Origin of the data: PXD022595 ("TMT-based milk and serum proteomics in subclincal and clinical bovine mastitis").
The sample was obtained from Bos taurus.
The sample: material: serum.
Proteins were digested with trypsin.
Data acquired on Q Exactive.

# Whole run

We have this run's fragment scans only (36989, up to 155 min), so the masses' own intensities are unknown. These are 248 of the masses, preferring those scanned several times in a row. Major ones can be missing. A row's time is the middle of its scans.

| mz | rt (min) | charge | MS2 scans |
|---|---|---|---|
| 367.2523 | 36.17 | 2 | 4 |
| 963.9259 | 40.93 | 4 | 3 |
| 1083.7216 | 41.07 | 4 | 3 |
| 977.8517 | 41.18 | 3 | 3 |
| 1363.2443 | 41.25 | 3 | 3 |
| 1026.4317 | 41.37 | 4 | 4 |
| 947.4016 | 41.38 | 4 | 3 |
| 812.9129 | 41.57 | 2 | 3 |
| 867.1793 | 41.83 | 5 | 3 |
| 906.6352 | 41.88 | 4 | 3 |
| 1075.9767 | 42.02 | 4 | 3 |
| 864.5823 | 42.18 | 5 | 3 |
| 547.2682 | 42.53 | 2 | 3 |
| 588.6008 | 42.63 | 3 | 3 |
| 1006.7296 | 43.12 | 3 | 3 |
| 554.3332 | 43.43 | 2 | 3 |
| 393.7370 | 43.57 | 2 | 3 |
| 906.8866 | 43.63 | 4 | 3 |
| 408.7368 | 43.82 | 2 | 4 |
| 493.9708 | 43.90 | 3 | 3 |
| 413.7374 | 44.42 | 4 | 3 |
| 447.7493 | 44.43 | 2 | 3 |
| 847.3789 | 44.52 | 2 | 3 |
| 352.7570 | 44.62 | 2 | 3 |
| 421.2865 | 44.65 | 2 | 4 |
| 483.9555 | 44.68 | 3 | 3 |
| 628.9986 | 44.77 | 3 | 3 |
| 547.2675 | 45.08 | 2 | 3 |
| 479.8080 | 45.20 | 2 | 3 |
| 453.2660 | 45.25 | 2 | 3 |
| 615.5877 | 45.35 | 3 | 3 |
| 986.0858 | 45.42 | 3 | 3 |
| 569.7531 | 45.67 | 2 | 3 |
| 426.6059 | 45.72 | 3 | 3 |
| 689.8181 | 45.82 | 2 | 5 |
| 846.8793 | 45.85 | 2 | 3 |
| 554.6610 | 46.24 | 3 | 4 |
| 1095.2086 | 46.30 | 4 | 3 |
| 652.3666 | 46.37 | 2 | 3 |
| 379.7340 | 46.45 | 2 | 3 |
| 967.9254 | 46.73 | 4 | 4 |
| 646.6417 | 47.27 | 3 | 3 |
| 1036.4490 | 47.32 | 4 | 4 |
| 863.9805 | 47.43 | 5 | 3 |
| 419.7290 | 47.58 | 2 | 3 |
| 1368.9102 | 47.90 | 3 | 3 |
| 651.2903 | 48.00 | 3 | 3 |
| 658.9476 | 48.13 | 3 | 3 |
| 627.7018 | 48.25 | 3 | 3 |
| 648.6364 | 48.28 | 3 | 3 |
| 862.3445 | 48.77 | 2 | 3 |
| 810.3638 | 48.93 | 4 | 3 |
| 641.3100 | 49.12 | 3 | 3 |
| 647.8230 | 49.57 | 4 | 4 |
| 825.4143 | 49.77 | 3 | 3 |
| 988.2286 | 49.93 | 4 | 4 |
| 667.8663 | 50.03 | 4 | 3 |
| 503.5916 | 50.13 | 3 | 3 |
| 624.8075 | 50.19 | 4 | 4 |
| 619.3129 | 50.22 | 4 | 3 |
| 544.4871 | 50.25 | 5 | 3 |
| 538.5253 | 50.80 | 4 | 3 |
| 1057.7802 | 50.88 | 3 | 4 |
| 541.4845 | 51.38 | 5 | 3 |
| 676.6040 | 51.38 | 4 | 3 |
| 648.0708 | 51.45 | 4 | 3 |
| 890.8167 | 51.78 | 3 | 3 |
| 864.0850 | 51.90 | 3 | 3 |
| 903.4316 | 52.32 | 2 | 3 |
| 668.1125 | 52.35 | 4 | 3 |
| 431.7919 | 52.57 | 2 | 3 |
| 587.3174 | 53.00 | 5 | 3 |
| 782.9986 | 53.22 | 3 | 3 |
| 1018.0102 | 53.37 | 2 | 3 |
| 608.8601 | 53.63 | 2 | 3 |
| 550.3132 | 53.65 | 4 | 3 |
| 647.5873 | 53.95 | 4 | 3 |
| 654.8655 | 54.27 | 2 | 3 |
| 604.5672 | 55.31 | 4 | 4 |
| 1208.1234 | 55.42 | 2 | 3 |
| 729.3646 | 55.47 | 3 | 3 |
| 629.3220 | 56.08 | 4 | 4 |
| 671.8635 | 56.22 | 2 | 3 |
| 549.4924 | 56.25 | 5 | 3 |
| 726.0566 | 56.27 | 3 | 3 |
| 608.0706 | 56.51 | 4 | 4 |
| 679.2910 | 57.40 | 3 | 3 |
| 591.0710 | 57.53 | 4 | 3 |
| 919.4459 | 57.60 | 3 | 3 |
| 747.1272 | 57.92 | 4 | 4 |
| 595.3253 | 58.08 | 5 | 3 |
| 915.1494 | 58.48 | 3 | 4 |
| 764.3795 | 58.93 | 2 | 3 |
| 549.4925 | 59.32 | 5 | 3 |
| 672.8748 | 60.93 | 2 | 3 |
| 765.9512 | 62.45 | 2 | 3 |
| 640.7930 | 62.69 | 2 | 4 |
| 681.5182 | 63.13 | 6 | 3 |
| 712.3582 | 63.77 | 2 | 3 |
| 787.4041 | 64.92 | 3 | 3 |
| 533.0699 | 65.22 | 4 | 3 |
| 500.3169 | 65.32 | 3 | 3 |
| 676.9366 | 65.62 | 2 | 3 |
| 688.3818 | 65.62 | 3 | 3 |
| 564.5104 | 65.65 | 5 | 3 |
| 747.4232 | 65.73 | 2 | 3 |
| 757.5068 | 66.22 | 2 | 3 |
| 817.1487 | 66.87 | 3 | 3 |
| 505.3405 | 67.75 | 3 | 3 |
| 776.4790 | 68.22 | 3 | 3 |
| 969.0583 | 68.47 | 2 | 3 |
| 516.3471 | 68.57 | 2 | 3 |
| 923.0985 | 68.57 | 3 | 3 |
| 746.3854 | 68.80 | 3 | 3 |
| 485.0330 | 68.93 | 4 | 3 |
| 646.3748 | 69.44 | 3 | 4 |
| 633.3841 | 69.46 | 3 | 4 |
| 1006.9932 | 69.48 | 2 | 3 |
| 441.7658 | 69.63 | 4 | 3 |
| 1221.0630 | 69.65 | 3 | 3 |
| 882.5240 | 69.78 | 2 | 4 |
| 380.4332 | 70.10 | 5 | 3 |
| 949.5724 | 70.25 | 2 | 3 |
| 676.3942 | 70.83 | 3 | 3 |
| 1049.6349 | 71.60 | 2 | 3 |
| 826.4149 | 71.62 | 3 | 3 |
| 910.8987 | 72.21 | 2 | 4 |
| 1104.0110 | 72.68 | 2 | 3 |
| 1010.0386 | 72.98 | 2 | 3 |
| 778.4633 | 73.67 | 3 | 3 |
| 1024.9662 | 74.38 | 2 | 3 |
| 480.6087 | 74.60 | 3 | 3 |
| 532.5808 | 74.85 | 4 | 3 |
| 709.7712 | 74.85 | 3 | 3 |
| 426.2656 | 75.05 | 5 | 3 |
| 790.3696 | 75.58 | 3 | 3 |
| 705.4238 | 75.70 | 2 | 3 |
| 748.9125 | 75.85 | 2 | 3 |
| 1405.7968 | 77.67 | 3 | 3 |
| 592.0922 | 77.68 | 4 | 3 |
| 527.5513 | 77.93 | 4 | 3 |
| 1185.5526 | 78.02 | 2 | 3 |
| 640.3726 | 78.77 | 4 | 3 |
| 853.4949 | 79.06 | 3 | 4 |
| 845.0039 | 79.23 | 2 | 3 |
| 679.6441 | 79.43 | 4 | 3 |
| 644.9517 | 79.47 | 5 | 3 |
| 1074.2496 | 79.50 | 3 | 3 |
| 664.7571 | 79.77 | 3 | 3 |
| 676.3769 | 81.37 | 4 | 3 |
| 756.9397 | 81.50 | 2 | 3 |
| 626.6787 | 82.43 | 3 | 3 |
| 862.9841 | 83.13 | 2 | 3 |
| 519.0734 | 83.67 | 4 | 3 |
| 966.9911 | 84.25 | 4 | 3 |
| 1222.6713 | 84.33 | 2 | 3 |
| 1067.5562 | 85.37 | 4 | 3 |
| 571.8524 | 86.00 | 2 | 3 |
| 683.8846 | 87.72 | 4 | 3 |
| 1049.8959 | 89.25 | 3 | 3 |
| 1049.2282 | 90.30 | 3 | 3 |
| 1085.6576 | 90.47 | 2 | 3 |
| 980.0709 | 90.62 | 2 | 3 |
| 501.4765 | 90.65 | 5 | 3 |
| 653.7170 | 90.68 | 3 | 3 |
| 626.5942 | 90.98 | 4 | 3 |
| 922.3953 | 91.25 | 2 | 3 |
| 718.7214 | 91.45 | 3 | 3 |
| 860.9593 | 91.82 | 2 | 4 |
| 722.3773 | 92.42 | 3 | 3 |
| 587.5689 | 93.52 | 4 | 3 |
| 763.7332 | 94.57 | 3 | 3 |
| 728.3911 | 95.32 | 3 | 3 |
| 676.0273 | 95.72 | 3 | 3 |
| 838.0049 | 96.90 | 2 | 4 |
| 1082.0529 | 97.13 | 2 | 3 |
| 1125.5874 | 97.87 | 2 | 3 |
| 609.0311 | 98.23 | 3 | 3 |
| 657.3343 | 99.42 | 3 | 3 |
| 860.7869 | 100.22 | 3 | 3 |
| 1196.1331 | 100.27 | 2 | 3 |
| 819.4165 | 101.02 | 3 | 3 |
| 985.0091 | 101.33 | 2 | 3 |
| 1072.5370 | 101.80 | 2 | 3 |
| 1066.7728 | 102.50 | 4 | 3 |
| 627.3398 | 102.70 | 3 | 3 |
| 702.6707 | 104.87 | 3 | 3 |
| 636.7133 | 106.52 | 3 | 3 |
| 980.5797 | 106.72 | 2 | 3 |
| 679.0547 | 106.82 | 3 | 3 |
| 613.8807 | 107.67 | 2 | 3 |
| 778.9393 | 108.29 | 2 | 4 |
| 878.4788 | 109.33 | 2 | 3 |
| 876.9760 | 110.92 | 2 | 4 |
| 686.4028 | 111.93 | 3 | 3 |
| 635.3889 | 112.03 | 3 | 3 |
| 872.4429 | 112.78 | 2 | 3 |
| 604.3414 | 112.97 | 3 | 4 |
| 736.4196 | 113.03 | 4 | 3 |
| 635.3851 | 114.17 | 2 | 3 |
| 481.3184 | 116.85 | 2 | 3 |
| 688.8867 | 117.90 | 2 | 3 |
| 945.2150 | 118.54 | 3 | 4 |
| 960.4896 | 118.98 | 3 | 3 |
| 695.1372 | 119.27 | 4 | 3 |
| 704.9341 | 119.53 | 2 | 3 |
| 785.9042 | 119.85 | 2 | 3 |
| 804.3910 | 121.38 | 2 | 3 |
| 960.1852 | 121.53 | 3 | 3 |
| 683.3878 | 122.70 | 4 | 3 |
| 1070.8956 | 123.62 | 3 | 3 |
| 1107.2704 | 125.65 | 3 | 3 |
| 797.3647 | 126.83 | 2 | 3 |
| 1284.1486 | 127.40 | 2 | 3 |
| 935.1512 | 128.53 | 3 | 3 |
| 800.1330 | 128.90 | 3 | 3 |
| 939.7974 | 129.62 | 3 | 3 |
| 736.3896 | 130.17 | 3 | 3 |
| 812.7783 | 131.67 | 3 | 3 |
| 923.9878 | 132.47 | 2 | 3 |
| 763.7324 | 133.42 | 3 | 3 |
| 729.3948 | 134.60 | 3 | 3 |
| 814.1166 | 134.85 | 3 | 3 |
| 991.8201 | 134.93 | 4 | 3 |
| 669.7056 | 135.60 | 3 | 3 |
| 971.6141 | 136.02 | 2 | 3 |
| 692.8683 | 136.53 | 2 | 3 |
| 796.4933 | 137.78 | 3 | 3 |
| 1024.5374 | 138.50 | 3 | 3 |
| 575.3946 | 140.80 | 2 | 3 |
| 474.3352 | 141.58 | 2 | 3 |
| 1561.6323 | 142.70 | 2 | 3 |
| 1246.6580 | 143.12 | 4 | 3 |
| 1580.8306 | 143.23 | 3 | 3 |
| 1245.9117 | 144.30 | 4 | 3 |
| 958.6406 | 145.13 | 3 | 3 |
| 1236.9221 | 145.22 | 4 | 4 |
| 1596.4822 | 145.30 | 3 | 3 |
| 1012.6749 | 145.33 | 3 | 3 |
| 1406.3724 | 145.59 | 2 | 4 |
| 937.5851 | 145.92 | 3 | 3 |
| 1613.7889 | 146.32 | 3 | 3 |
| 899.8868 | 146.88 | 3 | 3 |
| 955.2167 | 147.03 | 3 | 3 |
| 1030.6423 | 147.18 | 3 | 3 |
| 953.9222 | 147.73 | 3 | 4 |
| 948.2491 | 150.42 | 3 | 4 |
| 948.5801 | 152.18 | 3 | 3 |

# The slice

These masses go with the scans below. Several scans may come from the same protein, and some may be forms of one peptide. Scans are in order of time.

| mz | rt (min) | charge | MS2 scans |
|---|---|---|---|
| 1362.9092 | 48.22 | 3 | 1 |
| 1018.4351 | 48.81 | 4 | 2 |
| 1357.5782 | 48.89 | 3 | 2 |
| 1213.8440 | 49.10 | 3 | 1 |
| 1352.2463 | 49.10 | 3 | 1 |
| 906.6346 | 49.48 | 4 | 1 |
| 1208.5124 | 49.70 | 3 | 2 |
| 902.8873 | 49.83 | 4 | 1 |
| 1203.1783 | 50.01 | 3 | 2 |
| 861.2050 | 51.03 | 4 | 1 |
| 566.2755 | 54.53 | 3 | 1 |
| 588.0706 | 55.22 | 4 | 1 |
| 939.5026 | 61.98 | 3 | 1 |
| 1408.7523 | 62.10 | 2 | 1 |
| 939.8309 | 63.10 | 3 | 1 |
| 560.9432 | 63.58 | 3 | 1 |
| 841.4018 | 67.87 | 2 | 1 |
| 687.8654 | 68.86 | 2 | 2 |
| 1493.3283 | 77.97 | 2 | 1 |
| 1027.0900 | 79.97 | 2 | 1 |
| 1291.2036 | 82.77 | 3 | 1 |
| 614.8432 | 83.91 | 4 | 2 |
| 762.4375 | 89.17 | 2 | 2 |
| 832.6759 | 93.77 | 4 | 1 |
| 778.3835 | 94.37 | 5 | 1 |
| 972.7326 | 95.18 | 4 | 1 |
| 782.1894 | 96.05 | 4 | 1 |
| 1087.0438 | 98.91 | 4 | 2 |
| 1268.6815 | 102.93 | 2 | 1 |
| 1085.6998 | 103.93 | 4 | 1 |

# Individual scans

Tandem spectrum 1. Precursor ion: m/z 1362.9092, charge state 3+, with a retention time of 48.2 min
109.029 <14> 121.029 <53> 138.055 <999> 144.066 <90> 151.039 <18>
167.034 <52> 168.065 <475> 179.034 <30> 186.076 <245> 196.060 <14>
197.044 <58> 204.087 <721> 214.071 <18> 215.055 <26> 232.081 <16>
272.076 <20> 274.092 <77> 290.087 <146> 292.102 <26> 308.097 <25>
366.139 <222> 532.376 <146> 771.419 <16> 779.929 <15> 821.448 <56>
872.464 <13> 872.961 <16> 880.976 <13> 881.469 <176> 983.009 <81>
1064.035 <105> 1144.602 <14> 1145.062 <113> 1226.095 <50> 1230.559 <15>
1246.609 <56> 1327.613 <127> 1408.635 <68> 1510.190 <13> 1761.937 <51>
What each peak is: 532.376 y2, 1144.602 y7, 138.055 HexNAc fragment oxonium, 144.066 HexNAc fragment oxonium, 168.065 HexNAc-2H2O oxonium, 186.076 HexNAc-H2O oxonium, 204.087 HexNAc oxonium, 274.092 NeuAc-H2O oxonium, 290.087 NeuGc-H2O oxonium, 292.102 NeuAc oxonium, 308.097 NeuGc oxonium, 366.139 HexHexNAc oxonium, 779.929 Y0++, 881.469 Y1++, 983.009 Y2++, 1064.035 Y3++, 1145.062 Y4++, 1226.095 Y5++, 1761.937 Y1
Ranking:
#1 (+229.16)-N(+2527.86)ATQHMDK(+229.16)R (confidence 90%)
From: Hemopexin (HPX, Q3SZV7)

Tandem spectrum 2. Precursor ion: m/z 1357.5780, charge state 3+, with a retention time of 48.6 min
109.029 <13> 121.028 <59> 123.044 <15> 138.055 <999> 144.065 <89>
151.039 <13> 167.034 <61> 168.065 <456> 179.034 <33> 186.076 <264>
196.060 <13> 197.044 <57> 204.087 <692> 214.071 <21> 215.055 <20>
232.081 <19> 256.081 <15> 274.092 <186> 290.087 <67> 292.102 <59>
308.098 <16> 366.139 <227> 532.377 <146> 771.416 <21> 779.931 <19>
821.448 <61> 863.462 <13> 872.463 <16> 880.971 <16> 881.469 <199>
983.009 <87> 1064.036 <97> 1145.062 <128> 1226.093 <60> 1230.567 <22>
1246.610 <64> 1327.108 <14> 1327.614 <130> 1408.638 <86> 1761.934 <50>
What each peak is: no ion series assigned
Ranking: not identified

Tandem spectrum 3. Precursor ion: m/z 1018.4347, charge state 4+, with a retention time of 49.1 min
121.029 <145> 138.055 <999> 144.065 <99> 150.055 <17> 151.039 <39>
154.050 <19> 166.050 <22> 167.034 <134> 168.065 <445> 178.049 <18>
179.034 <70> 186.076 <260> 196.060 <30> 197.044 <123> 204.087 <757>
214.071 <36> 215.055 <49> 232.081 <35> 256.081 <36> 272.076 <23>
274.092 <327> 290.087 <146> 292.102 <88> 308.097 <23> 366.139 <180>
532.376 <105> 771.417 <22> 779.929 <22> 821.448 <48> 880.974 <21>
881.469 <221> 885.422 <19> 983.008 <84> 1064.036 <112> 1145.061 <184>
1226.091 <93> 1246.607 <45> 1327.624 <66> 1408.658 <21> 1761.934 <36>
What each peak is: no ion series assigned
Ranking: not identified

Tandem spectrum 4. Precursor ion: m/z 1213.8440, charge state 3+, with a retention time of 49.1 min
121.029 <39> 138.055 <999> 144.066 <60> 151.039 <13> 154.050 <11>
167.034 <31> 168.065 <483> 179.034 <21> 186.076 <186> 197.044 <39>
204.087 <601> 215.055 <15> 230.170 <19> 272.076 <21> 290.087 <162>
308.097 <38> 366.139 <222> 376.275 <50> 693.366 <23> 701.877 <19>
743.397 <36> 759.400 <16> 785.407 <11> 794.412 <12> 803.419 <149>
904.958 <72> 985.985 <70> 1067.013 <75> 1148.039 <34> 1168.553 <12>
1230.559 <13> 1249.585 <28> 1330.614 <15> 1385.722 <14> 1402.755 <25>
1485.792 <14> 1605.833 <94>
What each peak is: 376.275 y1, 759.400 y4, 138.055 HexNAc fragment oxonium, 144.066 HexNAc fragment oxonium, 168.065 HexNAc-2H2O oxonium, 186.076 HexNAc-H2O oxonium, 204.087 HexNAc oxonium, 290.087 NeuGc-H2O oxonium, 308.097 NeuGc oxonium, 366.139 HexHexNAc oxonium, 701.877 Y0++, 803.419 Y1++, 904.958 Y2++, 985.985 Y3++, 1067.013 Y4++, 1148.039 Y5++, 1402.755 Y0, 1605.833 Y1, 230.170 cleaved tag
Ranking:
#1 (+229.16)-N(+2236.76)ATQHMDK(+229.16) (confidence 90%)
From: Hemopexin (HPX, Q3SZV7)

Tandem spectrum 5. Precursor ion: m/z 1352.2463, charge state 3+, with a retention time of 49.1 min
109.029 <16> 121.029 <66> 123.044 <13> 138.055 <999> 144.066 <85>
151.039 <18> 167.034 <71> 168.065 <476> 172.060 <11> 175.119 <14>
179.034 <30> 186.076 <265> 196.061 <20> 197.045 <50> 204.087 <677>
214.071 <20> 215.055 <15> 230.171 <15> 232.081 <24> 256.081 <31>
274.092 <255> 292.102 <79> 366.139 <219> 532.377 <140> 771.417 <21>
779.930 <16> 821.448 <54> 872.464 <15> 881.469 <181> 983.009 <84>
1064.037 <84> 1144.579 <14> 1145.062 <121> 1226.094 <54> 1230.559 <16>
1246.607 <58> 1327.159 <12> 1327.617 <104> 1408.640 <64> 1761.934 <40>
What each peak is: 175.119 y1, 532.377 y2, 138.055 HexNAc fragment oxonium, 144.066 HexNAc fragment oxonium, 168.065 HexNAc-2H2O oxonium, 186.076 HexNAc-H2O oxonium, 204.087 HexNAc oxonium, 274.092 NeuAc-H2O oxonium, 292.102 NeuAc oxonium, 366.139 HexHexNAc oxonium, 779.930 Y0++, 881.469 Y1++, 983.009 Y2++, 1064.037 Y3++, 1145.062 Y4++, 1226.094 Y5++, 1761.934 Y1, 230.171 cleaved tag
Ranking:
#1 (+229.16)-N(+2495.87)ATQHMDK(+229.16)R (confidence 90%)
From: Hemopexin (HPX, Q3SZV7)

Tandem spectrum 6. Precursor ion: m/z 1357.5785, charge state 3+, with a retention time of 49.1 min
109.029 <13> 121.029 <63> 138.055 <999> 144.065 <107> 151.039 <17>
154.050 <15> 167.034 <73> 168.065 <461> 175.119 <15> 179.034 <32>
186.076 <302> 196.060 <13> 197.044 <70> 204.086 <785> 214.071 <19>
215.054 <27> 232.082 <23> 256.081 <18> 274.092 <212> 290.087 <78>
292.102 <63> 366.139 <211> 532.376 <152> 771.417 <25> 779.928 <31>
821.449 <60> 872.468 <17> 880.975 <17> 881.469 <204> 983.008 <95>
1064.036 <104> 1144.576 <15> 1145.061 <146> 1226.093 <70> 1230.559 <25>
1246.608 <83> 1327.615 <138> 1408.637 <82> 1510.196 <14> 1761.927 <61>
What each peak is: 175.119 y1, 532.376 y2, 138.055 HexNAc fragment oxonium, 144.065 HexNAc fragment oxonium, 168.065 HexNAc-2H2O oxonium, 186.076 HexNAc-H2O oxonium, 204.086 HexNAc oxonium, 274.092 NeuAc-H2O oxonium, 290.087 NeuGc-H2O oxonium, 292.102 NeuAc oxonium, 366.139 HexHexNAc oxonium, 779.928 Y0++, 881.469 Y1++, 983.008 Y2++, 1064.036 Y3++, 1145.061 Y4++, 1226.093 Y5++, 1761.927 Y1
Ranking:
#1 (+229.16)-N(+2511.86)ATQHMDK(+229.16)R (confidence 90%)
From: Hemopexin (HPX, Q3SZV7)

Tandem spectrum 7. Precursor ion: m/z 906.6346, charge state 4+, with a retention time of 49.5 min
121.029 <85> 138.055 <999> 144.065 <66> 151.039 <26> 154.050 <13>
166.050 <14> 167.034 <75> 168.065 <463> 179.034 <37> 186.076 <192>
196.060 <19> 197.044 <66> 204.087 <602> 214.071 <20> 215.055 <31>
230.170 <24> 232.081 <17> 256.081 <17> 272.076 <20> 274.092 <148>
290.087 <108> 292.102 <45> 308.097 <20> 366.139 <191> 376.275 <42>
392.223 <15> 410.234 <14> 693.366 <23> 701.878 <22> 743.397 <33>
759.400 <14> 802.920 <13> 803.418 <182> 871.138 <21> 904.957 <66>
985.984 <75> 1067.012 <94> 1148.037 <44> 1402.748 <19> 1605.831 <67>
What each peak is: 376.275 y1, 759.400 y4, 138.055 HexNAc fragment oxonium, 144.065 HexNAc fragment oxonium, 168.065 HexNAc-2H2O oxonium, 186.076 HexNAc-H2O oxonium, 204.087 HexNAc oxonium, 274.092 NeuAc-H2O oxonium, 290.087 NeuGc-H2O oxonium, 292.102 NeuAc oxonium, 308.097 NeuGc oxonium, 366.139 HexHexNAc oxonium, 701.878 Y0++, 803.418 Y1++, 904.957 Y2++, 985.984 Y3++, 1067.012 Y4++, 1148.037 Y5++, 1402.748 Y0, 1605.831 Y1, 230.170 cleaved tag
Ranking:
#1 (+229.16)-N(+2220.77)ATQHMDK(+229.16) (confidence 90%)
From: Hemopexin (HPX, Q3SZV7)

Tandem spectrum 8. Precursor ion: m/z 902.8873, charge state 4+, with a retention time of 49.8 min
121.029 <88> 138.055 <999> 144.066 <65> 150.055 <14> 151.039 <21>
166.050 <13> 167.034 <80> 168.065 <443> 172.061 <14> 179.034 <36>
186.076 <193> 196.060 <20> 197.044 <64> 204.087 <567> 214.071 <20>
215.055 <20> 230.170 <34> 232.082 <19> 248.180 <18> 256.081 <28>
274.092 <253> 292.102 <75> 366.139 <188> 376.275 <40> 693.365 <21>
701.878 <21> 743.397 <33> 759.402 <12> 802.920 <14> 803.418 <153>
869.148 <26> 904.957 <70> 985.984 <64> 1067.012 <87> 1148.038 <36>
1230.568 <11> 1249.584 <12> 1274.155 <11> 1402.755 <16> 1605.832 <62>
What each peak is: 376.275 y1, 759.402 y4, 138.055 HexNAc fragment oxonium, 144.066 HexNAc fragment oxonium, 168.065 HexNAc-2H2O oxonium, 186.076 HexNAc-H2O oxonium, 204.087 HexNAc oxonium, 274.092 NeuAc-H2O oxonium, 292.102 NeuAc oxonium, 366.139 HexHexNAc oxonium, 701.878 Y0++, 803.418 Y1++, 904.957 Y2++, 985.984 Y3++, 1067.012 Y4++, 1148.038 Y5++, 1402.755 Y0, 1605.832 Y1, 230.170 cleaved tag
Ranking:
#1 (+229.16)-N(+2204.77)ATQHMDK(+229.16) with an M+1 precursor (confidence 90%)
From: Hemopexin (HPX, Q3SZV7)

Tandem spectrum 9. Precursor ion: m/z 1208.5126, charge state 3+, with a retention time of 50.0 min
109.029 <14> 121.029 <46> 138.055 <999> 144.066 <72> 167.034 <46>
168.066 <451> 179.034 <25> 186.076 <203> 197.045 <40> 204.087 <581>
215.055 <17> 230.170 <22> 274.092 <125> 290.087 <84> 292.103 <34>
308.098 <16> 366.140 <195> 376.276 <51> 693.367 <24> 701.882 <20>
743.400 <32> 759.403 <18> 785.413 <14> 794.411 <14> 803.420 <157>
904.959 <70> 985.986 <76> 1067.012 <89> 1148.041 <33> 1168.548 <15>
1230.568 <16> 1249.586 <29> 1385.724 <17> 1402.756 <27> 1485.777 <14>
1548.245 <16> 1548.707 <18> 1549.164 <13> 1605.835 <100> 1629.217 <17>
What each peak is: 376.276 y1, 759.403 y4, 138.055 HexNAc fragment oxonium, 144.066 HexNAc fragment oxonium, 168.066 HexNAc-2H2O oxonium, 186.076 HexNAc-H2O oxonium, 204.087 HexNAc oxonium, 274.092 NeuAc-H2O oxonium, 290.087 NeuGc-H2O oxonium, 292.103 NeuAc oxonium, 308.098 NeuGc oxonium, 366.140 HexHexNAc oxonium, 701.882 Y0++, 803.420 Y1++, 904.959 Y2++, 985.986 Y3++, 1067.012 Y4++, 1148.041 Y5++, 1402.756 Y0, 1605.835 Y1, 230.170 cleaved tag
Ranking:
#1 (+229.16)-N(+2220.77)ATQHMDK(+229.16) (confidence 90%)
From: Hemopexin (HPX, Q3SZV7)

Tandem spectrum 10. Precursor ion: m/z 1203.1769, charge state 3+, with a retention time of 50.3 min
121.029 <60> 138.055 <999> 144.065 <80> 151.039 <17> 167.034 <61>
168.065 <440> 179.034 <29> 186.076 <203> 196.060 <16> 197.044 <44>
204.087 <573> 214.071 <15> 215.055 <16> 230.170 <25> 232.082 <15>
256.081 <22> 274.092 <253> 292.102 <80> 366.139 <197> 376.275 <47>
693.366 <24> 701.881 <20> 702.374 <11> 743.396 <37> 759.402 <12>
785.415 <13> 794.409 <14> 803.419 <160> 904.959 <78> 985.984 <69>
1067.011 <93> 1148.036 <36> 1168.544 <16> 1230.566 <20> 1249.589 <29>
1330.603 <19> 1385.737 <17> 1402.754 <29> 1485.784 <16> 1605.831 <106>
What each peak is: 376.275 y1, 759.402 y4, 138.055 HexNAc fragment oxonium, 144.065 HexNAc fragment oxonium, 168.065 HexNAc-2H2O oxonium, 186.076 HexNAc-H2O oxonium, 204.087 HexNAc oxonium, 274.092 NeuAc-H2O oxonium, 292.102 NeuAc oxonium, 366.139 HexHexNAc oxonium, 701.881 Y0++, 803.419 Y1++, 904.959 Y2++, 985.984 Y3++, 1067.011 Y4++, 1148.036 Y5++, 1402.754 Y0, 1605.831 Y1, 230.170 cleaved tag
Ranking:
#1 (+229.16)-N(+2204.77)ATQHMDK(+229.16) (confidence 90%)
From: Hemopexin (HPX, Q3SZV7)

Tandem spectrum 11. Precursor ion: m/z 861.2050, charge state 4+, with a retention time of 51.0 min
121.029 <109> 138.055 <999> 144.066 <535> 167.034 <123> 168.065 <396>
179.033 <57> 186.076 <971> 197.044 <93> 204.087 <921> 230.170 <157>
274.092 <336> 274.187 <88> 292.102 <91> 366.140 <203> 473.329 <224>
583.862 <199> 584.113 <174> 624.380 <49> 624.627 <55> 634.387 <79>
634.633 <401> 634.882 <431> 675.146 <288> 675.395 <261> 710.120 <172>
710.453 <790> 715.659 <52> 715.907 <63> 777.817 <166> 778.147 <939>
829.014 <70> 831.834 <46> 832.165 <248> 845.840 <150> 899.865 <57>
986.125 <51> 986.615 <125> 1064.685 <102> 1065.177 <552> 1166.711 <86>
What each peak is: no ion series assigned
Ranking: no confident match

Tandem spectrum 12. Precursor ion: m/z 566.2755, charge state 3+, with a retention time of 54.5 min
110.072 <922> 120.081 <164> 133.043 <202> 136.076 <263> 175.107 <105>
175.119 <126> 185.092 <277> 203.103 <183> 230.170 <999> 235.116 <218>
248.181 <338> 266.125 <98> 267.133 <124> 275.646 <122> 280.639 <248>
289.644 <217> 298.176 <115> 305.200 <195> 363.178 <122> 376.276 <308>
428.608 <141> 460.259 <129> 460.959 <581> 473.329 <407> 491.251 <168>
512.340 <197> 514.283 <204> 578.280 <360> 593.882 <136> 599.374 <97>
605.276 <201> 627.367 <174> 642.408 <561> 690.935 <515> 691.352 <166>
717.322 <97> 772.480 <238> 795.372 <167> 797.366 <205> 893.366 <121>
What each peak is: 605.276 y5, 893.366 y8, 491.251 b2, 578.280 b3, 691.352 b4, 514.283 b3-CH4SO, 627.367 b4-CH4SO, 110.072 imm. H, 133.043 imm. C(cam), 230.170 cleaved tag
Ranking:
#1 (+229.16)-M(+15.99)NSLLGC(+57.02)APHQHS (confidence 90%)
From: Hemopexin (HPX, Q3SZV7)

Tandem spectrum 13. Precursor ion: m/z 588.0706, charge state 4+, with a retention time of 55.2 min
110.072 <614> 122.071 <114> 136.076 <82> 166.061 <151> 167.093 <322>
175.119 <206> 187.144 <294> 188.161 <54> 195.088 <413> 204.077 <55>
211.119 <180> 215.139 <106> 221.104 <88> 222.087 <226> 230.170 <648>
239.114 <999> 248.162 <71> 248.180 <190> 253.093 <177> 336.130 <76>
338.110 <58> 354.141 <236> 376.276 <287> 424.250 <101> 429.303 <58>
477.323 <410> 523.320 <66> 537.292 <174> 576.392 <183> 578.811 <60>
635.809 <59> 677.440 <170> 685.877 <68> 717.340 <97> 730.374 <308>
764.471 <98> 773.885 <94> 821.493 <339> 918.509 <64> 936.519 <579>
What each peak is: 175.119 y1, 730.374 y6, 685.877 y10++, 424.250 b2, 523.320 b3, 110.072 imm. H, 230.170 cleaved tag
Ranking:
#1 (+229.16)-HGVEGGNVAK(+229.16)PDPEVTER (confidence 65%)
From: Hemopexin (HPX, Q3SZV7), if the peptide is right

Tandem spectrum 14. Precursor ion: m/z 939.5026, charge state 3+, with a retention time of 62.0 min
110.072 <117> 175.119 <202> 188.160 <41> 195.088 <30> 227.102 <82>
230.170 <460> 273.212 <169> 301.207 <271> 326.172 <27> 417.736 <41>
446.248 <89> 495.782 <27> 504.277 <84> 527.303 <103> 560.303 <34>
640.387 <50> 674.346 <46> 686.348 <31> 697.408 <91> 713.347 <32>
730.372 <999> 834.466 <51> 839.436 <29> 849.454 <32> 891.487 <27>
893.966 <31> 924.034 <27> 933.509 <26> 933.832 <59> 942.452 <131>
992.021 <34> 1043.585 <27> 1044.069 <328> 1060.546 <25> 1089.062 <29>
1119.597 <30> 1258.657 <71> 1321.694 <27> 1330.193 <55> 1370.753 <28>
What each peak is: 175.119 y1, 504.277 y4, 730.372 y6, 942.452 y8, 1370.753 y10, 849.454 y14++, 992.021 y17++, 1060.546 y18++, 1089.062 y19++, 1258.657 y22++, 839.436 y22+++, 301.207 b1, 527.303 b3, 640.387 b4, 697.408 b5, 834.466 b6, 417.736 b6++, 891.487 b7, 446.248 b7++, 495.782 b8++, 1119.597 b9, 560.303 b9++, 674.346 b12++, 1044.069 b17++, 1321.694 b22++, 713.347 y6-NH3, 273.212 a1, 933.832 precursor-NH3+++, 195.088 internal-GH, 227.102 internal-PE, 326.172 internal-PEV, 110.072 imm. H, 230.170 cleaved tag
Ranking:
#1 (+229.16)-APELGHGVEGGNVAK(+229.16)PDPEVTER (confidence 99%)
From: Hemopexin (HPX, Q3SZV7)

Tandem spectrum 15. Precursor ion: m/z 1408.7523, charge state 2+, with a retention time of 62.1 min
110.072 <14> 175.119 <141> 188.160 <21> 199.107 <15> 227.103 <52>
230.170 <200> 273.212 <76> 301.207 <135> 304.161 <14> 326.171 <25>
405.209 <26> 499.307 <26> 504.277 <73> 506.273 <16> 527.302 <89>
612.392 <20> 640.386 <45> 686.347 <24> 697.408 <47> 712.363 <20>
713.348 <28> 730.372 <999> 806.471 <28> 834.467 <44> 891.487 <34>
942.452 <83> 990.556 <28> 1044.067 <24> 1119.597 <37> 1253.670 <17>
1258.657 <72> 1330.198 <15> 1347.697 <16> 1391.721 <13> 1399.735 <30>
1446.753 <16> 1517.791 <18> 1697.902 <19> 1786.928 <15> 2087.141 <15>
The same neutral mass as scan 14, in a different charge state and at about the same time. Shared peaks include that scan's b7, b9, b17++, y1, y4, y6, y8 and y22++.
What each peak is: 175.119 y1, 304.161 y2, 405.209 y3, 504.277 y4, 730.372 y6, 942.452 y8, 1697.902 y14, 1258.657 y22++, 301.207 b1, 527.302 b3, 640.386 b4, 697.408 b5, 834.467 b6, 891.487 b7, 990.556 b8, 1119.597 b9, 1446.753 b13, 1517.791 b14, 2087.141 b17, 1044.067 b17++, 712.363 y6-H2O, 713.348 y6-NH3, 273.212 a1, 499.307 a3, 612.392 a4, 806.471 a6, 1399.735 precursor-H2O++, 199.107 internal-PE-CO, 227.103 internal-PE, 326.171 internal-PEV, 110.072 imm. H, 230.170 cleaved tag
Ranking:
#1 (+229.16)-APELGHGVEGGNVAK(+229.16)PDPEVTER (confidence 99%)
From: Hemopexin (HPX, Q3SZV7)

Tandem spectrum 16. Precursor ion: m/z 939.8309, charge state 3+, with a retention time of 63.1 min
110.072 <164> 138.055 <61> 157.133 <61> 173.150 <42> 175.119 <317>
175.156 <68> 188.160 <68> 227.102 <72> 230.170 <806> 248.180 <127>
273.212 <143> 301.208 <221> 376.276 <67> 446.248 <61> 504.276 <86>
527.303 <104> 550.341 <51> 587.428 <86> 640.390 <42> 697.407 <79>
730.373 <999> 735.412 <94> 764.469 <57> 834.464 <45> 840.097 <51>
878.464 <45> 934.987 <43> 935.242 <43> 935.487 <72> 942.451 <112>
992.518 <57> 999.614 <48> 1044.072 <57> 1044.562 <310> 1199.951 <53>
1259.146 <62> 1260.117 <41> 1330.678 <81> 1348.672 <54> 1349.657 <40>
Against scan 15, the neutral mass is about 0.98 Da heavier. The peaks in common include scan 15's b3, b4, b5, b6, y1, y4, y6 and y8. Shifted by that mass, divided by the ion's charge: scan 15's b17++ to 1044.562, y22++ to 1259.146.
What each peak is: 175.119 y1, 504.276 y4, 730.373 y6, 942.451 y8, 735.412 y11++, 992.518 y17++, 1259.146 y22++, 301.208 b1, 527.303 b3, 640.390 b4, 697.407 b5, 834.464 b6, 446.248 b7++, 1348.672 b12, 1044.562 b17++, 273.212 a1, 227.102 internal-PE, 110.072 imm. H, 230.170 cleaved tag
Ranking:
#1 (+229.16)-APELGHGVEGGN(+0.98)VAK(+229.16)PDPEVTER (confidence 95%)
From: Hemopexin (HPX, Q3SZV7)

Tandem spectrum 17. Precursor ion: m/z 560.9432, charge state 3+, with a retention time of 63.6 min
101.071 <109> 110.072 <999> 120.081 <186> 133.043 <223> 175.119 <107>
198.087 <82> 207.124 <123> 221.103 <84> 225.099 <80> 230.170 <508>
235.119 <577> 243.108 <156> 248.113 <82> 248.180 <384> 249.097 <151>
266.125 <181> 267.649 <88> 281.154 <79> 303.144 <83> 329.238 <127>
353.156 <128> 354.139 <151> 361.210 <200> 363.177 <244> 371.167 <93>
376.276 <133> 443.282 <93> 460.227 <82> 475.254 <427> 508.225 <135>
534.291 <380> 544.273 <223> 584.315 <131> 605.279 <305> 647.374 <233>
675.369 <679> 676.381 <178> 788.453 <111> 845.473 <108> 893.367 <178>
Against scan 12, the neutral mass is about 16.00 Da lighter. The peaks in common include that scan's y5 and y8. Shifted by that mass: scan 12's b2 to 475.254, b4 to 675.369.
What each peak is: 243.108 y2, 371.167 y3, 508.225 y4, 605.279 y5, 303.144 y5++, 893.367 y8, 361.210 b1, 475.254 b2, 675.369 b4, 788.453 b5, 845.473 b6, 225.099 y2-H2O, 353.156 y3-H2O, 354.139 y3-NH3, 544.273 b3-H2O, 534.291 a3, 647.374 a4, 207.124 internal-PH-CO, 235.119 internal-PH, 266.125 internal-HQ, 363.177 internal-PHQ, 101.071 imm. Q, 110.072 imm. H, 133.043 imm. C(cam), 230.170 cleaved tag
Ranking:
#1 (+229.16)-MNSLLGC(+57.02)APHQHS (confidence 99%)
From: Hemopexin (HPX, Q3SZV7)

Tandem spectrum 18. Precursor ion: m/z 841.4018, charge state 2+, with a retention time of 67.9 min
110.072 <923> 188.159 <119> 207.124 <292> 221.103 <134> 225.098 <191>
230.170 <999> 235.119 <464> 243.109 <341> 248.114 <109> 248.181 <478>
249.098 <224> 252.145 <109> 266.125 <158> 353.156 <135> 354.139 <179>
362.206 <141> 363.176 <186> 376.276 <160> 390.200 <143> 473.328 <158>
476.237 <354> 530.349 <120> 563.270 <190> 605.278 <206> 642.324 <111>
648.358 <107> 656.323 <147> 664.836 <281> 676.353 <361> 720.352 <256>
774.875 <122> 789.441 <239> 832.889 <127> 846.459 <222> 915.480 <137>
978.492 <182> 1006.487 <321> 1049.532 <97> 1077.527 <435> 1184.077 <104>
Against scan 17, the neutral mass is about 0.98 Da heavier. Recurring here: that scan's y2 and y5. Moved by the same mass: scan 17's b2 to 476.237, b4 to 676.353, b5 to 789.441, b6 to 846.459.
What each peak is: 243.109 y2, 605.278 y5, 476.237 b2, 563.270 b3, 676.353 b4, 789.441 b5, 846.459 b6, 1006.487 b7, 1077.527 b8, 656.323 b10++, 720.352 b11++, 225.098 y2-H2O, 353.156 y3-H2O, 354.139 y3-NH3, 648.358 a4, 978.492 a7, 1049.532 a8, 832.889 precursor-NH3++, 207.124 internal-PH-CO, 235.119 internal-PH, 266.125 internal-HQ, 363.176 internal-PHQ, 110.072 imm. H, 230.170 cleaved tag
Ranking:
#1 (+229.16)-MN(+0.98)SLLGC(+57.02)APHQHS (confidence 98%)
From: Hemopexin (HPX, Q3SZV7)

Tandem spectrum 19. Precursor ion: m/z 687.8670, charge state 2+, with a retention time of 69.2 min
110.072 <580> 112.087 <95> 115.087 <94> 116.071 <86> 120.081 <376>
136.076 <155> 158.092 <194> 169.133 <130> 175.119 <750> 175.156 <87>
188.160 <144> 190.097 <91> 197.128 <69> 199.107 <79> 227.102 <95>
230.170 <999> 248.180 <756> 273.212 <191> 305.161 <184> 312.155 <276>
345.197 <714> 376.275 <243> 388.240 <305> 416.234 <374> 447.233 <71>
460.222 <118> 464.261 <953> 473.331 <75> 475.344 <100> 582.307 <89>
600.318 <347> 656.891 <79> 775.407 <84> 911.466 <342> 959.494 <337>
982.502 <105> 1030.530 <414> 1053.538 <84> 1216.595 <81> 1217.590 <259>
What each peak is: 175.119 y1, 464.261 y4, 775.407 y7, 959.494 y9, 1030.530 y10, 345.197 b1, 416.234 b2, 600.318 b4, 911.466 b7, 982.502 b8, 1053.538 b9, 158.092 y1-NH3, 305.161 y2-NH3, 447.233 y4-NH3, 582.307 b4-H2O, 388.240 a2, 169.133 internal-PV-CO, 197.128 internal-PV, 312.155 internal-PVD, 112.087 imm. R-NH3, 120.081 imm. F, 230.170 cleaved tag
Ranking:
#1 (+229.16)-DAPSPVDAAFR (confidence 99%)
From: Hemopexin (HPX, Q3SZV7)

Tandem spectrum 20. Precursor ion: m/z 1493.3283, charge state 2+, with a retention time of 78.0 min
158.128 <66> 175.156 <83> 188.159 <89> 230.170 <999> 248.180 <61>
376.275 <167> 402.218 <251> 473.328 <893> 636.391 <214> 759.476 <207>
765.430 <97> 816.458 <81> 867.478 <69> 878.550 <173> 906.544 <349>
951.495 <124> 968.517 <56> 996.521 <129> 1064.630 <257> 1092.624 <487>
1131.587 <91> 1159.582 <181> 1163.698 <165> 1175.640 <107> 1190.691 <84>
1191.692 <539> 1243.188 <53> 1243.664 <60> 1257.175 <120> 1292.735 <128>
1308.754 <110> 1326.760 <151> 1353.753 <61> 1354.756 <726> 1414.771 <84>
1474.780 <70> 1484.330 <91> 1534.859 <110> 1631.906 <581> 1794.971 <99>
What each peak is: 376.275 y1, 473.328 y2, 636.391 y3, 765.430 y4, 951.495 y6, 1308.754 y7, 1534.859 y9, 1631.906 y10, 816.458 y10++, 1794.971 y11, 1292.735 y15++, 402.218 b2, 759.476 b3, 906.544 b4, 1092.624 b5, 1191.692 b6, 1354.756 b7, 1175.640 b14++, 1257.175 b15++, 878.550 a4, 1064.630 a5, 1163.698 a6, 1326.760 a7, 1484.330 precursor-H2O++, 867.478 internal-PPEK(+229.16)GE, 230.170 cleaved tag
Ranking:
#1 (+229.16)-GDK(+229.16)FWVYPPEK(+229.16)GEEYPK(+229.16) (confidence 99%)
From: Hemopexin (HPX, Q3SZV7)

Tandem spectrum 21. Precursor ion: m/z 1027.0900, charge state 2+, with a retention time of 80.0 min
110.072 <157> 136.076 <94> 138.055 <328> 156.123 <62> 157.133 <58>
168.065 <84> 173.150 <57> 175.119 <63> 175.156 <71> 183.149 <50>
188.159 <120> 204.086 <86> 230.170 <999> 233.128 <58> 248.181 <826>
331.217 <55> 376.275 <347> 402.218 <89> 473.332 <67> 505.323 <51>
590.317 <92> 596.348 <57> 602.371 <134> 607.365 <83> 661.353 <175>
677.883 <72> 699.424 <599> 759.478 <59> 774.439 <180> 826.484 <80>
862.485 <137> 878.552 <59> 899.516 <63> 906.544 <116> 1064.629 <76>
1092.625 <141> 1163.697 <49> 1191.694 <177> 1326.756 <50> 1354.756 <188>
Against scan 20, the neutral mass is about 932.48 Da lighter. Shared peaks include that scan's b2, b3, b4, b5, b6, b7 and y1. Shifted by that mass, divided by the ion's charge: scan 20's y9 to 602.371 (y3 here), y10 to 699.424 (y4 here), y11 to 862.485 (y5 here), y15++ to 826.484 (y9++ here).
What each peak is: 376.275 y1, 505.323 y2, 602.371 y3, 699.424 y4, 862.485 y5, 826.484 y9++, 402.218 b2, 759.478 b3, 906.544 b4, 1092.625 b5, 1191.694 b6, 596.348 b6++, 1354.756 b7, 677.883 b7++, 878.552 a4, 1064.629 a5, 1163.697 a6, 1326.756 a7, 136.076 imm. Y, 230.170 cleaved tag
Ranking:
#1 (+229.16)-GDK(+229.16)FWVYPPEK(+229.16) (confidence 99%)
From: Hemopexin (HPX, Q3SZV7)

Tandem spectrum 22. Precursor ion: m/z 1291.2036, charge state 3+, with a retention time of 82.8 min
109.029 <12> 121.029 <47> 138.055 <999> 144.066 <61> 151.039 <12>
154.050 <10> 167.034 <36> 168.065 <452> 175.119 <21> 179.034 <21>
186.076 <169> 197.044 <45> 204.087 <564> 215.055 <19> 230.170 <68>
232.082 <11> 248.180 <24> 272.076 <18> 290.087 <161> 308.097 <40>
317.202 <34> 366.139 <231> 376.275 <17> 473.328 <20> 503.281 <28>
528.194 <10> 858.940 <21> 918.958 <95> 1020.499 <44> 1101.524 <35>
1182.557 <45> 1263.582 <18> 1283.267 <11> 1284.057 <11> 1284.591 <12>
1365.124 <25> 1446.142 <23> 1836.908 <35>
What each peak is: 175.119 y1, 317.202 b1, 503.281 b2, 1101.524 b8, 138.055 HexNAc fragment oxonium, 144.066 HexNAc fragment oxonium, 168.065 HexNAc-2H2O oxonium, 186.076 HexNAc-H2O oxonium, 204.087 HexNAc oxonium, 290.087 NeuGc-H2O oxonium, 308.097 NeuGc oxonium, 366.139 HexHexNAc oxonium, 528.194 Hex2HexNAc oxonium, 918.958 Y1++, 1020.499 Y2++, 1182.557 Y4++, 1263.582 Y5++, 1836.908 Y1, 230.170 cleaved tag
Ranking:
#1 (+229.16)-SWPAVGN(+2236.76)C(+57.02)SSAIR with an M+1 precursor (confidence 90%)
From: Hemopexin (HPX, Q3SZV7)

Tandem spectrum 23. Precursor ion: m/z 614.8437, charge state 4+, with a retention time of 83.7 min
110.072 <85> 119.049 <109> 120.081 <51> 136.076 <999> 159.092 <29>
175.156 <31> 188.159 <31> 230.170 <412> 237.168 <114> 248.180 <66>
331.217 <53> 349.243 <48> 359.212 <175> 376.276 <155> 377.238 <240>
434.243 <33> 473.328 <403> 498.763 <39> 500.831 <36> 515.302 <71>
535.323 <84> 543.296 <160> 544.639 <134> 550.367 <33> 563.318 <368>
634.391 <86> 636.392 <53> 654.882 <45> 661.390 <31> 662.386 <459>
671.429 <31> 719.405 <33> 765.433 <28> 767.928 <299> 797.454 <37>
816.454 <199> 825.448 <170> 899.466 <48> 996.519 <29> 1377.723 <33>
Compared with scan 20, this peptide measures about 529.30 Da lighter. Shared peaks include scan 20's y1, y2, y3, y4 and y10++. Moved by the same mass: scan 20's b4 to 377.238 (b1 here), b5 to 563.318 (b2 here), b6 to 662.386 (b3 here), b7 to 825.448 (b4 here).
What each peak is: 376.276 y1, 473.328 y2, 237.168 y2++, 636.392 y3, 765.433 y4, 654.882 y7++, 719.405 y8++, 767.928 y9++, 816.454 y10++, 544.639 y10+++, 377.238 b1, 563.318 b2, 662.386 b3, 825.448 b4, 349.243 a1, 535.323 a2, 634.391 a3, 797.454 a4, 899.466 internal-PEK(+229.16)GEE, 120.081 imm. F, 136.076 imm. Y, 159.092 imm. W, 230.170 cleaved tag
Ranking:
#1 (+229.16)-FWVYPPEK(+229.16)GEEYPK(+229.16) (confidence 99%)
From: Hemopexin (HPX, Q3SZV7)

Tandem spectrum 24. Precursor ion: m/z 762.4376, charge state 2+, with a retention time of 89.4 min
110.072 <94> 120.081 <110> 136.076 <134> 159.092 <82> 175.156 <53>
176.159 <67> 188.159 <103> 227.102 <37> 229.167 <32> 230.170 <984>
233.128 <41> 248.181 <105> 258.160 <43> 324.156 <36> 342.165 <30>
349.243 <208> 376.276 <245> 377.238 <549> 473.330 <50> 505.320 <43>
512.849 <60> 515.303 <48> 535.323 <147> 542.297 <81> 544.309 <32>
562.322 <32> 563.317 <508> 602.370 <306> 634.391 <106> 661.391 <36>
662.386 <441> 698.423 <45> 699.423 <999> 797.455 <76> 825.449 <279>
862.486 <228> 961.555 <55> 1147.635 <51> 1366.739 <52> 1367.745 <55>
Against scan 21, this peptide measures about 529.30 Da lighter. The peaks in common include that scan's y1, y2, y3, y4 and y5. Moved by the same mass: that scan's b4 to 377.238 (b1 here), b5 to 563.317 (b2 here), b6 to 662.386 (b3 here), b7 to 825.449 (b4 here).
What each peak is: 376.276 y1, 505.320 y2, 602.370 y3, 699.423 y4, 862.486 y5, 961.555 y6, 1147.635 y7, 377.238 b1, 563.317 b2, 662.386 b3, 825.449 b4, 349.243 a1, 535.323 a2, 634.391 a3, 797.455 a4, 227.102 internal-PE, 324.156 internal-PPE, 120.081 imm. F, 136.076 imm. Y, 159.092 imm. W, 230.170 cleaved tag
Ranking:
#1 (+229.16)-FWVYPPEK(+229.16) (confidence 99%)
From: Hemopexin (HPX, Q3SZV7)

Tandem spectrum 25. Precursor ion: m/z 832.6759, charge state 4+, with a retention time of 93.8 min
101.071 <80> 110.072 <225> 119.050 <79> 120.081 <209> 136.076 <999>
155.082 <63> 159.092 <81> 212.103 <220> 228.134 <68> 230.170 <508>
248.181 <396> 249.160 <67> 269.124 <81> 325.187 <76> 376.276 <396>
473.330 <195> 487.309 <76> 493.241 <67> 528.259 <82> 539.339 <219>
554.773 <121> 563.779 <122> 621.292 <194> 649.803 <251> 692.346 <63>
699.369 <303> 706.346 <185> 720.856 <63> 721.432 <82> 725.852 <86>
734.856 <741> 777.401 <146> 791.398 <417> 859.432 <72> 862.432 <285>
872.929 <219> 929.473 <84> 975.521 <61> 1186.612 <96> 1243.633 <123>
What each peak is: 376.276 y1, 539.339 y2, 699.369 y3, 862.432 y4, 975.521 y5, 1186.612 y7, 1243.633 y8, 487.309 b3, 528.259 b8++, 563.779 b9++, 621.292 b10++, 649.803 b11++, 706.346 b12++, 734.856 b13++, 791.398 b14++, 872.929 b15++, 929.473 b16++, 554.773 b9-H2O++, 725.852 b13-H2O++, 155.082 internal-GP, 212.103 internal-PN, 228.134 internal-VQ, 269.124 internal-GPN, 325.187 internal-PNL, 101.071 imm. Q, 110.072 imm. H, 136.076 imm. Y, 230.170 cleaved tag
Ranking:
#1 (+229.16)-SLGPHSC(+57.02)SAN(+0.98)GLGLYLVQGPNLYC(+57.02)YK(+229.16) (confidence 98%)
From: Hemopexin (HPX, Q3SZV7)

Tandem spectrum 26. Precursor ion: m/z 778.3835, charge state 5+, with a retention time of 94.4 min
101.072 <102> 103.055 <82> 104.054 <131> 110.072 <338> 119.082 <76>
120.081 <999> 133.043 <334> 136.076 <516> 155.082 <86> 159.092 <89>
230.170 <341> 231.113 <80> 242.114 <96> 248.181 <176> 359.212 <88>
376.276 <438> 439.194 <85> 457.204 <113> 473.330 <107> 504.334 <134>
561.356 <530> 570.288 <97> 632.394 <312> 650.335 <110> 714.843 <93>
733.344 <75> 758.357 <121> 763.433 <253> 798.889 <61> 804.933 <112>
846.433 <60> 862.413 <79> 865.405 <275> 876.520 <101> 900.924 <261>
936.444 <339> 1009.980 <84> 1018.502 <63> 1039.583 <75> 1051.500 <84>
What each peak is: 376.276 y1, 504.334 y2, 561.356 y3, 632.394 y4, 763.433 y5, 876.520 y6, 1039.583 y7, 804.933 y13++, 359.212 b1, 650.335 b4, 862.413 b6, 1018.502 b8, 714.843 b11++, 758.357 b12++, 865.405 b14++, 900.924 b15++, 936.444 b16++, 1009.980 b17++, 798.889 b13-H2O++, 1051.500 b18-H2O++, 155.082 internal-PG, 242.114 internal-GSP, 439.194 internal-HSVD, 457.204 internal-PGSSQ, 570.288 internal-PGSSQL, 101.072 imm. Q, 104.054 imm. M, 110.072 imm. H, 120.081 imm. F, 133.043 imm. C(cam), 136.076 imm. Y, 230.170 cleaved tag
Ranking:
#1 (+229.16)-EFGSPDGVC(+57.02)LHSVDAAFTC(+57.02)PGSSQLYIMAGQK(+229.16) (confidence 99%)
From: Hemopexin (HPX, Q3SZV7)

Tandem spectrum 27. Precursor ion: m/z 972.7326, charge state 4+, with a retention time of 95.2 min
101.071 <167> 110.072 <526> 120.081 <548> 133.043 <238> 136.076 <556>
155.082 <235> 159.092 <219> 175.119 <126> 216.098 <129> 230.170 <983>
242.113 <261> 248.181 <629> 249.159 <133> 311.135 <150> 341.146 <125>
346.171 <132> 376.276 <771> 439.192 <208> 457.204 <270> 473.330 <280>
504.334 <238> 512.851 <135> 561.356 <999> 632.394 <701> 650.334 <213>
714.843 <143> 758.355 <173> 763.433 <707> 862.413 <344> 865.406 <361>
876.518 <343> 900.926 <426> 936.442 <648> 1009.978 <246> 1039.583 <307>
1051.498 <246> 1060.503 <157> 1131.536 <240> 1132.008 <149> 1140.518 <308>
Same neutral mass as scan 26, in a different charge state. Shared peaks include scan 26's b17++, y1, y2, y3, y4, y5, y6 and y7.
What each peak is: 376.276 y1, 504.334 y2, 561.356 y3, 632.394 y4, 763.433 y5, 876.518 y6, 1039.583 y7, 650.334 b4, 862.413 b6, 714.843 b11++, 758.355 b12++, 865.406 b14++, 900.926 b15++, 936.442 b16++, 1009.978 b17++, 1060.503 b18++, 1140.518 b19++, 1051.498 b18-H2O++, 155.082 internal-PG, 216.098 internal-SQ, 242.113 internal-GSP, 439.192 internal-HSVD, 457.204 internal-PGSSQ, 101.071 imm. Q, 110.072 imm. H, 120.081 imm. F, 133.043 imm. C(cam), 136.076 imm. Y, 230.170 cleaved tag
Ranking:
#1 (+229.16)-EFGSPDGVC(+57.02)LHSVDAAFTC(+57.02)PGSSQLYIMAGQK(+229.16) (confidence 90%)
From: Hemopexin (HPX, Q3SZV7)

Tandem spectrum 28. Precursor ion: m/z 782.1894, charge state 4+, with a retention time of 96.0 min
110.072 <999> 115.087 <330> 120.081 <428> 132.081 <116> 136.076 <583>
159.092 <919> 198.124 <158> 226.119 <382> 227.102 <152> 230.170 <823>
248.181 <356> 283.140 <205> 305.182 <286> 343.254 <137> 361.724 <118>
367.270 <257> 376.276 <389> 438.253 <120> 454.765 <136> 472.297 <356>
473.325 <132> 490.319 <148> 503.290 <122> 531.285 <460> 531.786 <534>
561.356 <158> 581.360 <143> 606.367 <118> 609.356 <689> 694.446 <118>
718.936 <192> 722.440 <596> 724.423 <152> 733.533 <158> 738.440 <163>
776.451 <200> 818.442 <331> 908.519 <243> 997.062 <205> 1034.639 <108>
What each peak is: 376.276 y1, 733.533 y2, 367.270 y2++, 1034.639 y4, 718.936 y8++, 776.451 y9++, 997.062 y14++, 343.254 b1, 472.297 b2, 609.356 b3, 305.182 b3++, 722.440 b4, 361.724 b4++, 908.519 b5, 454.765 b5++, 503.290 b6++, 581.360 a3, 694.446 a4, 198.124 internal-PQ-CO, 226.119 internal-PQ, 283.140 internal-PQG, 110.072 imm. H, 120.081 imm. F, 159.092 imm. W, 230.170 cleaved tag
Ranking:
#1 (+229.16)-IEHLWPQGPSTVDAAFLWDK(+229.16)K(+229.16) (confidence 99%)
From: Hemopexin (HPX, Q3SZV7)

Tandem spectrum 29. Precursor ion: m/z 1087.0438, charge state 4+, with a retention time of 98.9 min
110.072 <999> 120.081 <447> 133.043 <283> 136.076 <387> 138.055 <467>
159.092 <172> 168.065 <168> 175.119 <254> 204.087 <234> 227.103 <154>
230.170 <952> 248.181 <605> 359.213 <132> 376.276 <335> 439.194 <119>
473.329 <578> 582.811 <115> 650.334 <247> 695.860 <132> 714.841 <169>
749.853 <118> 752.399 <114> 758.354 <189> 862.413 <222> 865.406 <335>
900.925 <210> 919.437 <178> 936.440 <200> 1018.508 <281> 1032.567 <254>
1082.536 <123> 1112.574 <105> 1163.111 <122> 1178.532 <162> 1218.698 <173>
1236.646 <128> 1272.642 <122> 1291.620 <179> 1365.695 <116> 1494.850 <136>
What each peak is: 175.119 y1, 1218.698 y8, 1494.850 y10, 1032.567 y16++, 1112.574 y17++, 1163.111 y18++, 1236.646 y19++, 359.213 b1, 650.334 b4, 862.413 b6, 919.437 b7, 1018.508 b8, 1178.532 b9, 1291.620 b10, 714.841 b11++, 758.354 b12++, 865.406 b14++, 900.925 b15++, 936.440 b16++, 439.194 internal-HSVD, 110.072 imm. H, 120.081 imm. F, 133.043 imm. C(cam), 136.076 imm. Y, 159.092 imm. W, 230.170 cleaved tag
Ranking:
#1 (+229.16)-EFGSPDGVC(+57.02)LHSVDAAFTC(+57.02)PGSSQLYIMAGQK(+229.16)LWR with an M+2 precursor (confidence 99%)
From: Hemopexin (HPX, Q3SZV7)

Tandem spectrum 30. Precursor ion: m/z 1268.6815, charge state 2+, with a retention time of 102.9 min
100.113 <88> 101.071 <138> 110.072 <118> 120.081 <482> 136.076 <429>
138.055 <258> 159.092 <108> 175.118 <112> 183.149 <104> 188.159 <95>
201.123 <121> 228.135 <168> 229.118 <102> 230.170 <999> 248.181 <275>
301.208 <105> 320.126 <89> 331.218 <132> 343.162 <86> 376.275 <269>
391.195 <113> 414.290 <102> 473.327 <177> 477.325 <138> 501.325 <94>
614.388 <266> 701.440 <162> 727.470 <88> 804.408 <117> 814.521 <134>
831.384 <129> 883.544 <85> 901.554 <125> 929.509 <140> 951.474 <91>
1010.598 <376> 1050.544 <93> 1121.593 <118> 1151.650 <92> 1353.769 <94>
What each peak is: 376.275 y1, 477.325 y2, 614.388 y3, 727.470 y4, 1010.598 y6, 1353.769 y9, 229.118 b2, 201.123 a2, 343.162 internal-DLN, 101.071 imm. Q, 110.072 imm. H, 159.092 imm. W, 230.170 cleaved tag
Ranking:
#1 LDLNLGAQATWTELPWLHTK(+229.16) (confidence 90%)
From: Hemopexin (HPX, Q3SZV7)

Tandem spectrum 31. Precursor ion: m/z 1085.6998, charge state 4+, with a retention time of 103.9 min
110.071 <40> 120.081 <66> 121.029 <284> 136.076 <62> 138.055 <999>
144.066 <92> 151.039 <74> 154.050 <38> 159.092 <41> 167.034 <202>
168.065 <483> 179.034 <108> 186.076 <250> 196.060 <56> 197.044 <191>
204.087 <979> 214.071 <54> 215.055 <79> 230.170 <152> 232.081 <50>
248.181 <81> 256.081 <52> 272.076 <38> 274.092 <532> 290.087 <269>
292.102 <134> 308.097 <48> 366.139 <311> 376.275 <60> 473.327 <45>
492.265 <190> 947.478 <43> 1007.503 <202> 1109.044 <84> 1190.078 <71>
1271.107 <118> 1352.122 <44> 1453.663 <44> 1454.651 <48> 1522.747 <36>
What each peak is: no ion series assigned
Ranking: no reliable match

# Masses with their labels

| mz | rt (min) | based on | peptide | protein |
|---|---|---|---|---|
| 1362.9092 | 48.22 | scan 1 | (+229.16)-N(+2527.86)ATQHMDK(+229.16)R | HPX |
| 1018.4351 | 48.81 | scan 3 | unlabelled | - |
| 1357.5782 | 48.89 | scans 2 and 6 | (+229.16)-N(+2511.86)ATQHMDK(+229.16)R | HPX |
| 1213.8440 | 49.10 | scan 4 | (+229.16)-N(+2236.76)ATQHMDK(+229.16) | HPX |
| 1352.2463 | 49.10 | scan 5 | (+229.16)-N(+2495.87)ATQHMDK(+229.16)R | HPX |
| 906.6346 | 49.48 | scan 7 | (+229.16)-N(+2220.77)ATQHMDK(+229.16) | HPX |
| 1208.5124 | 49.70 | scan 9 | (+229.16)-N(+2220.77)ATQHMDK(+229.16) | HPX |
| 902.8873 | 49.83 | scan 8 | (+229.16)-N(+2204.77)ATQHMDK(+229.16) with an M+1 precursor | HPX |
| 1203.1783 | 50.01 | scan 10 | (+229.16)-N(+2204.77)ATQHMDK(+229.16) | HPX |
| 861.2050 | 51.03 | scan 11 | unlabelled | - |
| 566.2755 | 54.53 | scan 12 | (+229.16)-M(+15.99)NSLLGC(+57.02)APHQHS | HPX |
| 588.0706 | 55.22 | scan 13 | (+229.16)-HGVEGGNVAK(+229.16)PDPEVTER (uncertain) | HPX, if the peptide is right |
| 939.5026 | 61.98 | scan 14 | (+229.16)-APELGHGVEGGNVAK(+229.16)PDPEVTER | HPX |
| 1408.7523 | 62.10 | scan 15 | (+229.16)-APELGHGVEGGNVAK(+229.16)PDPEVTER | HPX |
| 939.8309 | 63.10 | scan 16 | (+229.16)-APELGHGVEGGN(+0.98)VAK(+229.16)PDPEVTER | HPX |
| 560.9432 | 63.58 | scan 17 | (+229.16)-MNSLLGC(+57.02)APHQHS | HPX |
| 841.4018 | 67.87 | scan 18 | (+229.16)-MN(+0.98)SLLGC(+57.02)APHQHS | HPX |
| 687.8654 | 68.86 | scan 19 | (+229.16)-DAPSPVDAAFR | HPX |
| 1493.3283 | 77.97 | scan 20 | (+229.16)-GDK(+229.16)FWVYPPEK(+229.16)GEEYPK(+229.16) | HPX |
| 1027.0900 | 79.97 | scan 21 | (+229.16)-GDK(+229.16)FWVYPPEK(+229.16) | HPX |
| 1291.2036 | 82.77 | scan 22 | (+229.16)-SWPAVGN(+2236.76)C(+57.02)SSAIR with an M+1 precursor | HPX |
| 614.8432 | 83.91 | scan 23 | (+229.16)-FWVYPPEK(+229.16)GEEYPK(+229.16) | HPX |
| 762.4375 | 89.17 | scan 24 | (+229.16)-FWVYPPEK(+229.16) | HPX |
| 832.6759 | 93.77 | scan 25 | (+229.16)-SLGPHSC(+57.02)SAN(+0.98)GLGLYLVQGPNLYC(+57.02)YK(+229.16) | HPX |
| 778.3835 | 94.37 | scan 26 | (+229.16)-EFGSPDGVC(+57.02)LHSVDAAFTC(+57.02)PGSSQLYIMAGQK(+229.16) | HPX |
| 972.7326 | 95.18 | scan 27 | (+229.16)-EFGSPDGVC(+57.02)LHSVDAAFTC(+57.02)PGSSQLYIMAGQK(+229.16) | HPX |
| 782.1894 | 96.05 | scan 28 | (+229.16)-IEHLWPQGPSTVDAAFLWDK(+229.16)K(+229.16) | HPX |
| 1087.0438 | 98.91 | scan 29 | (+229.16)-EFGSPDGVC(+57.02)LHSVDAAFTC(+57.02)PGSSQLYIMAGQK(+229.16)LWR with an M+2 precursor | HPX |
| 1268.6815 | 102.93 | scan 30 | LDLNLGAQATWTELPWLHTK(+229.16) | HPX |
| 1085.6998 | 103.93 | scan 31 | unlabelled | - |

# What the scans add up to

- Scans 1, 4, 5, 6, 7, 8, 9, 10, 12, 14, 15, 16, 17, 18, 19, 20, 21, 22, 23, 24, 25, 26, 27, 28, 29 and 30: 15 peptides of Hemopexin (HPX, Q3SZV7). These scans cover residues 29-51, 94-104, 115-131, 182-194, 241-249, 290-310, 341-395, 405-430 and 447-459 of its 459 residues. Scan 13 may belong here too.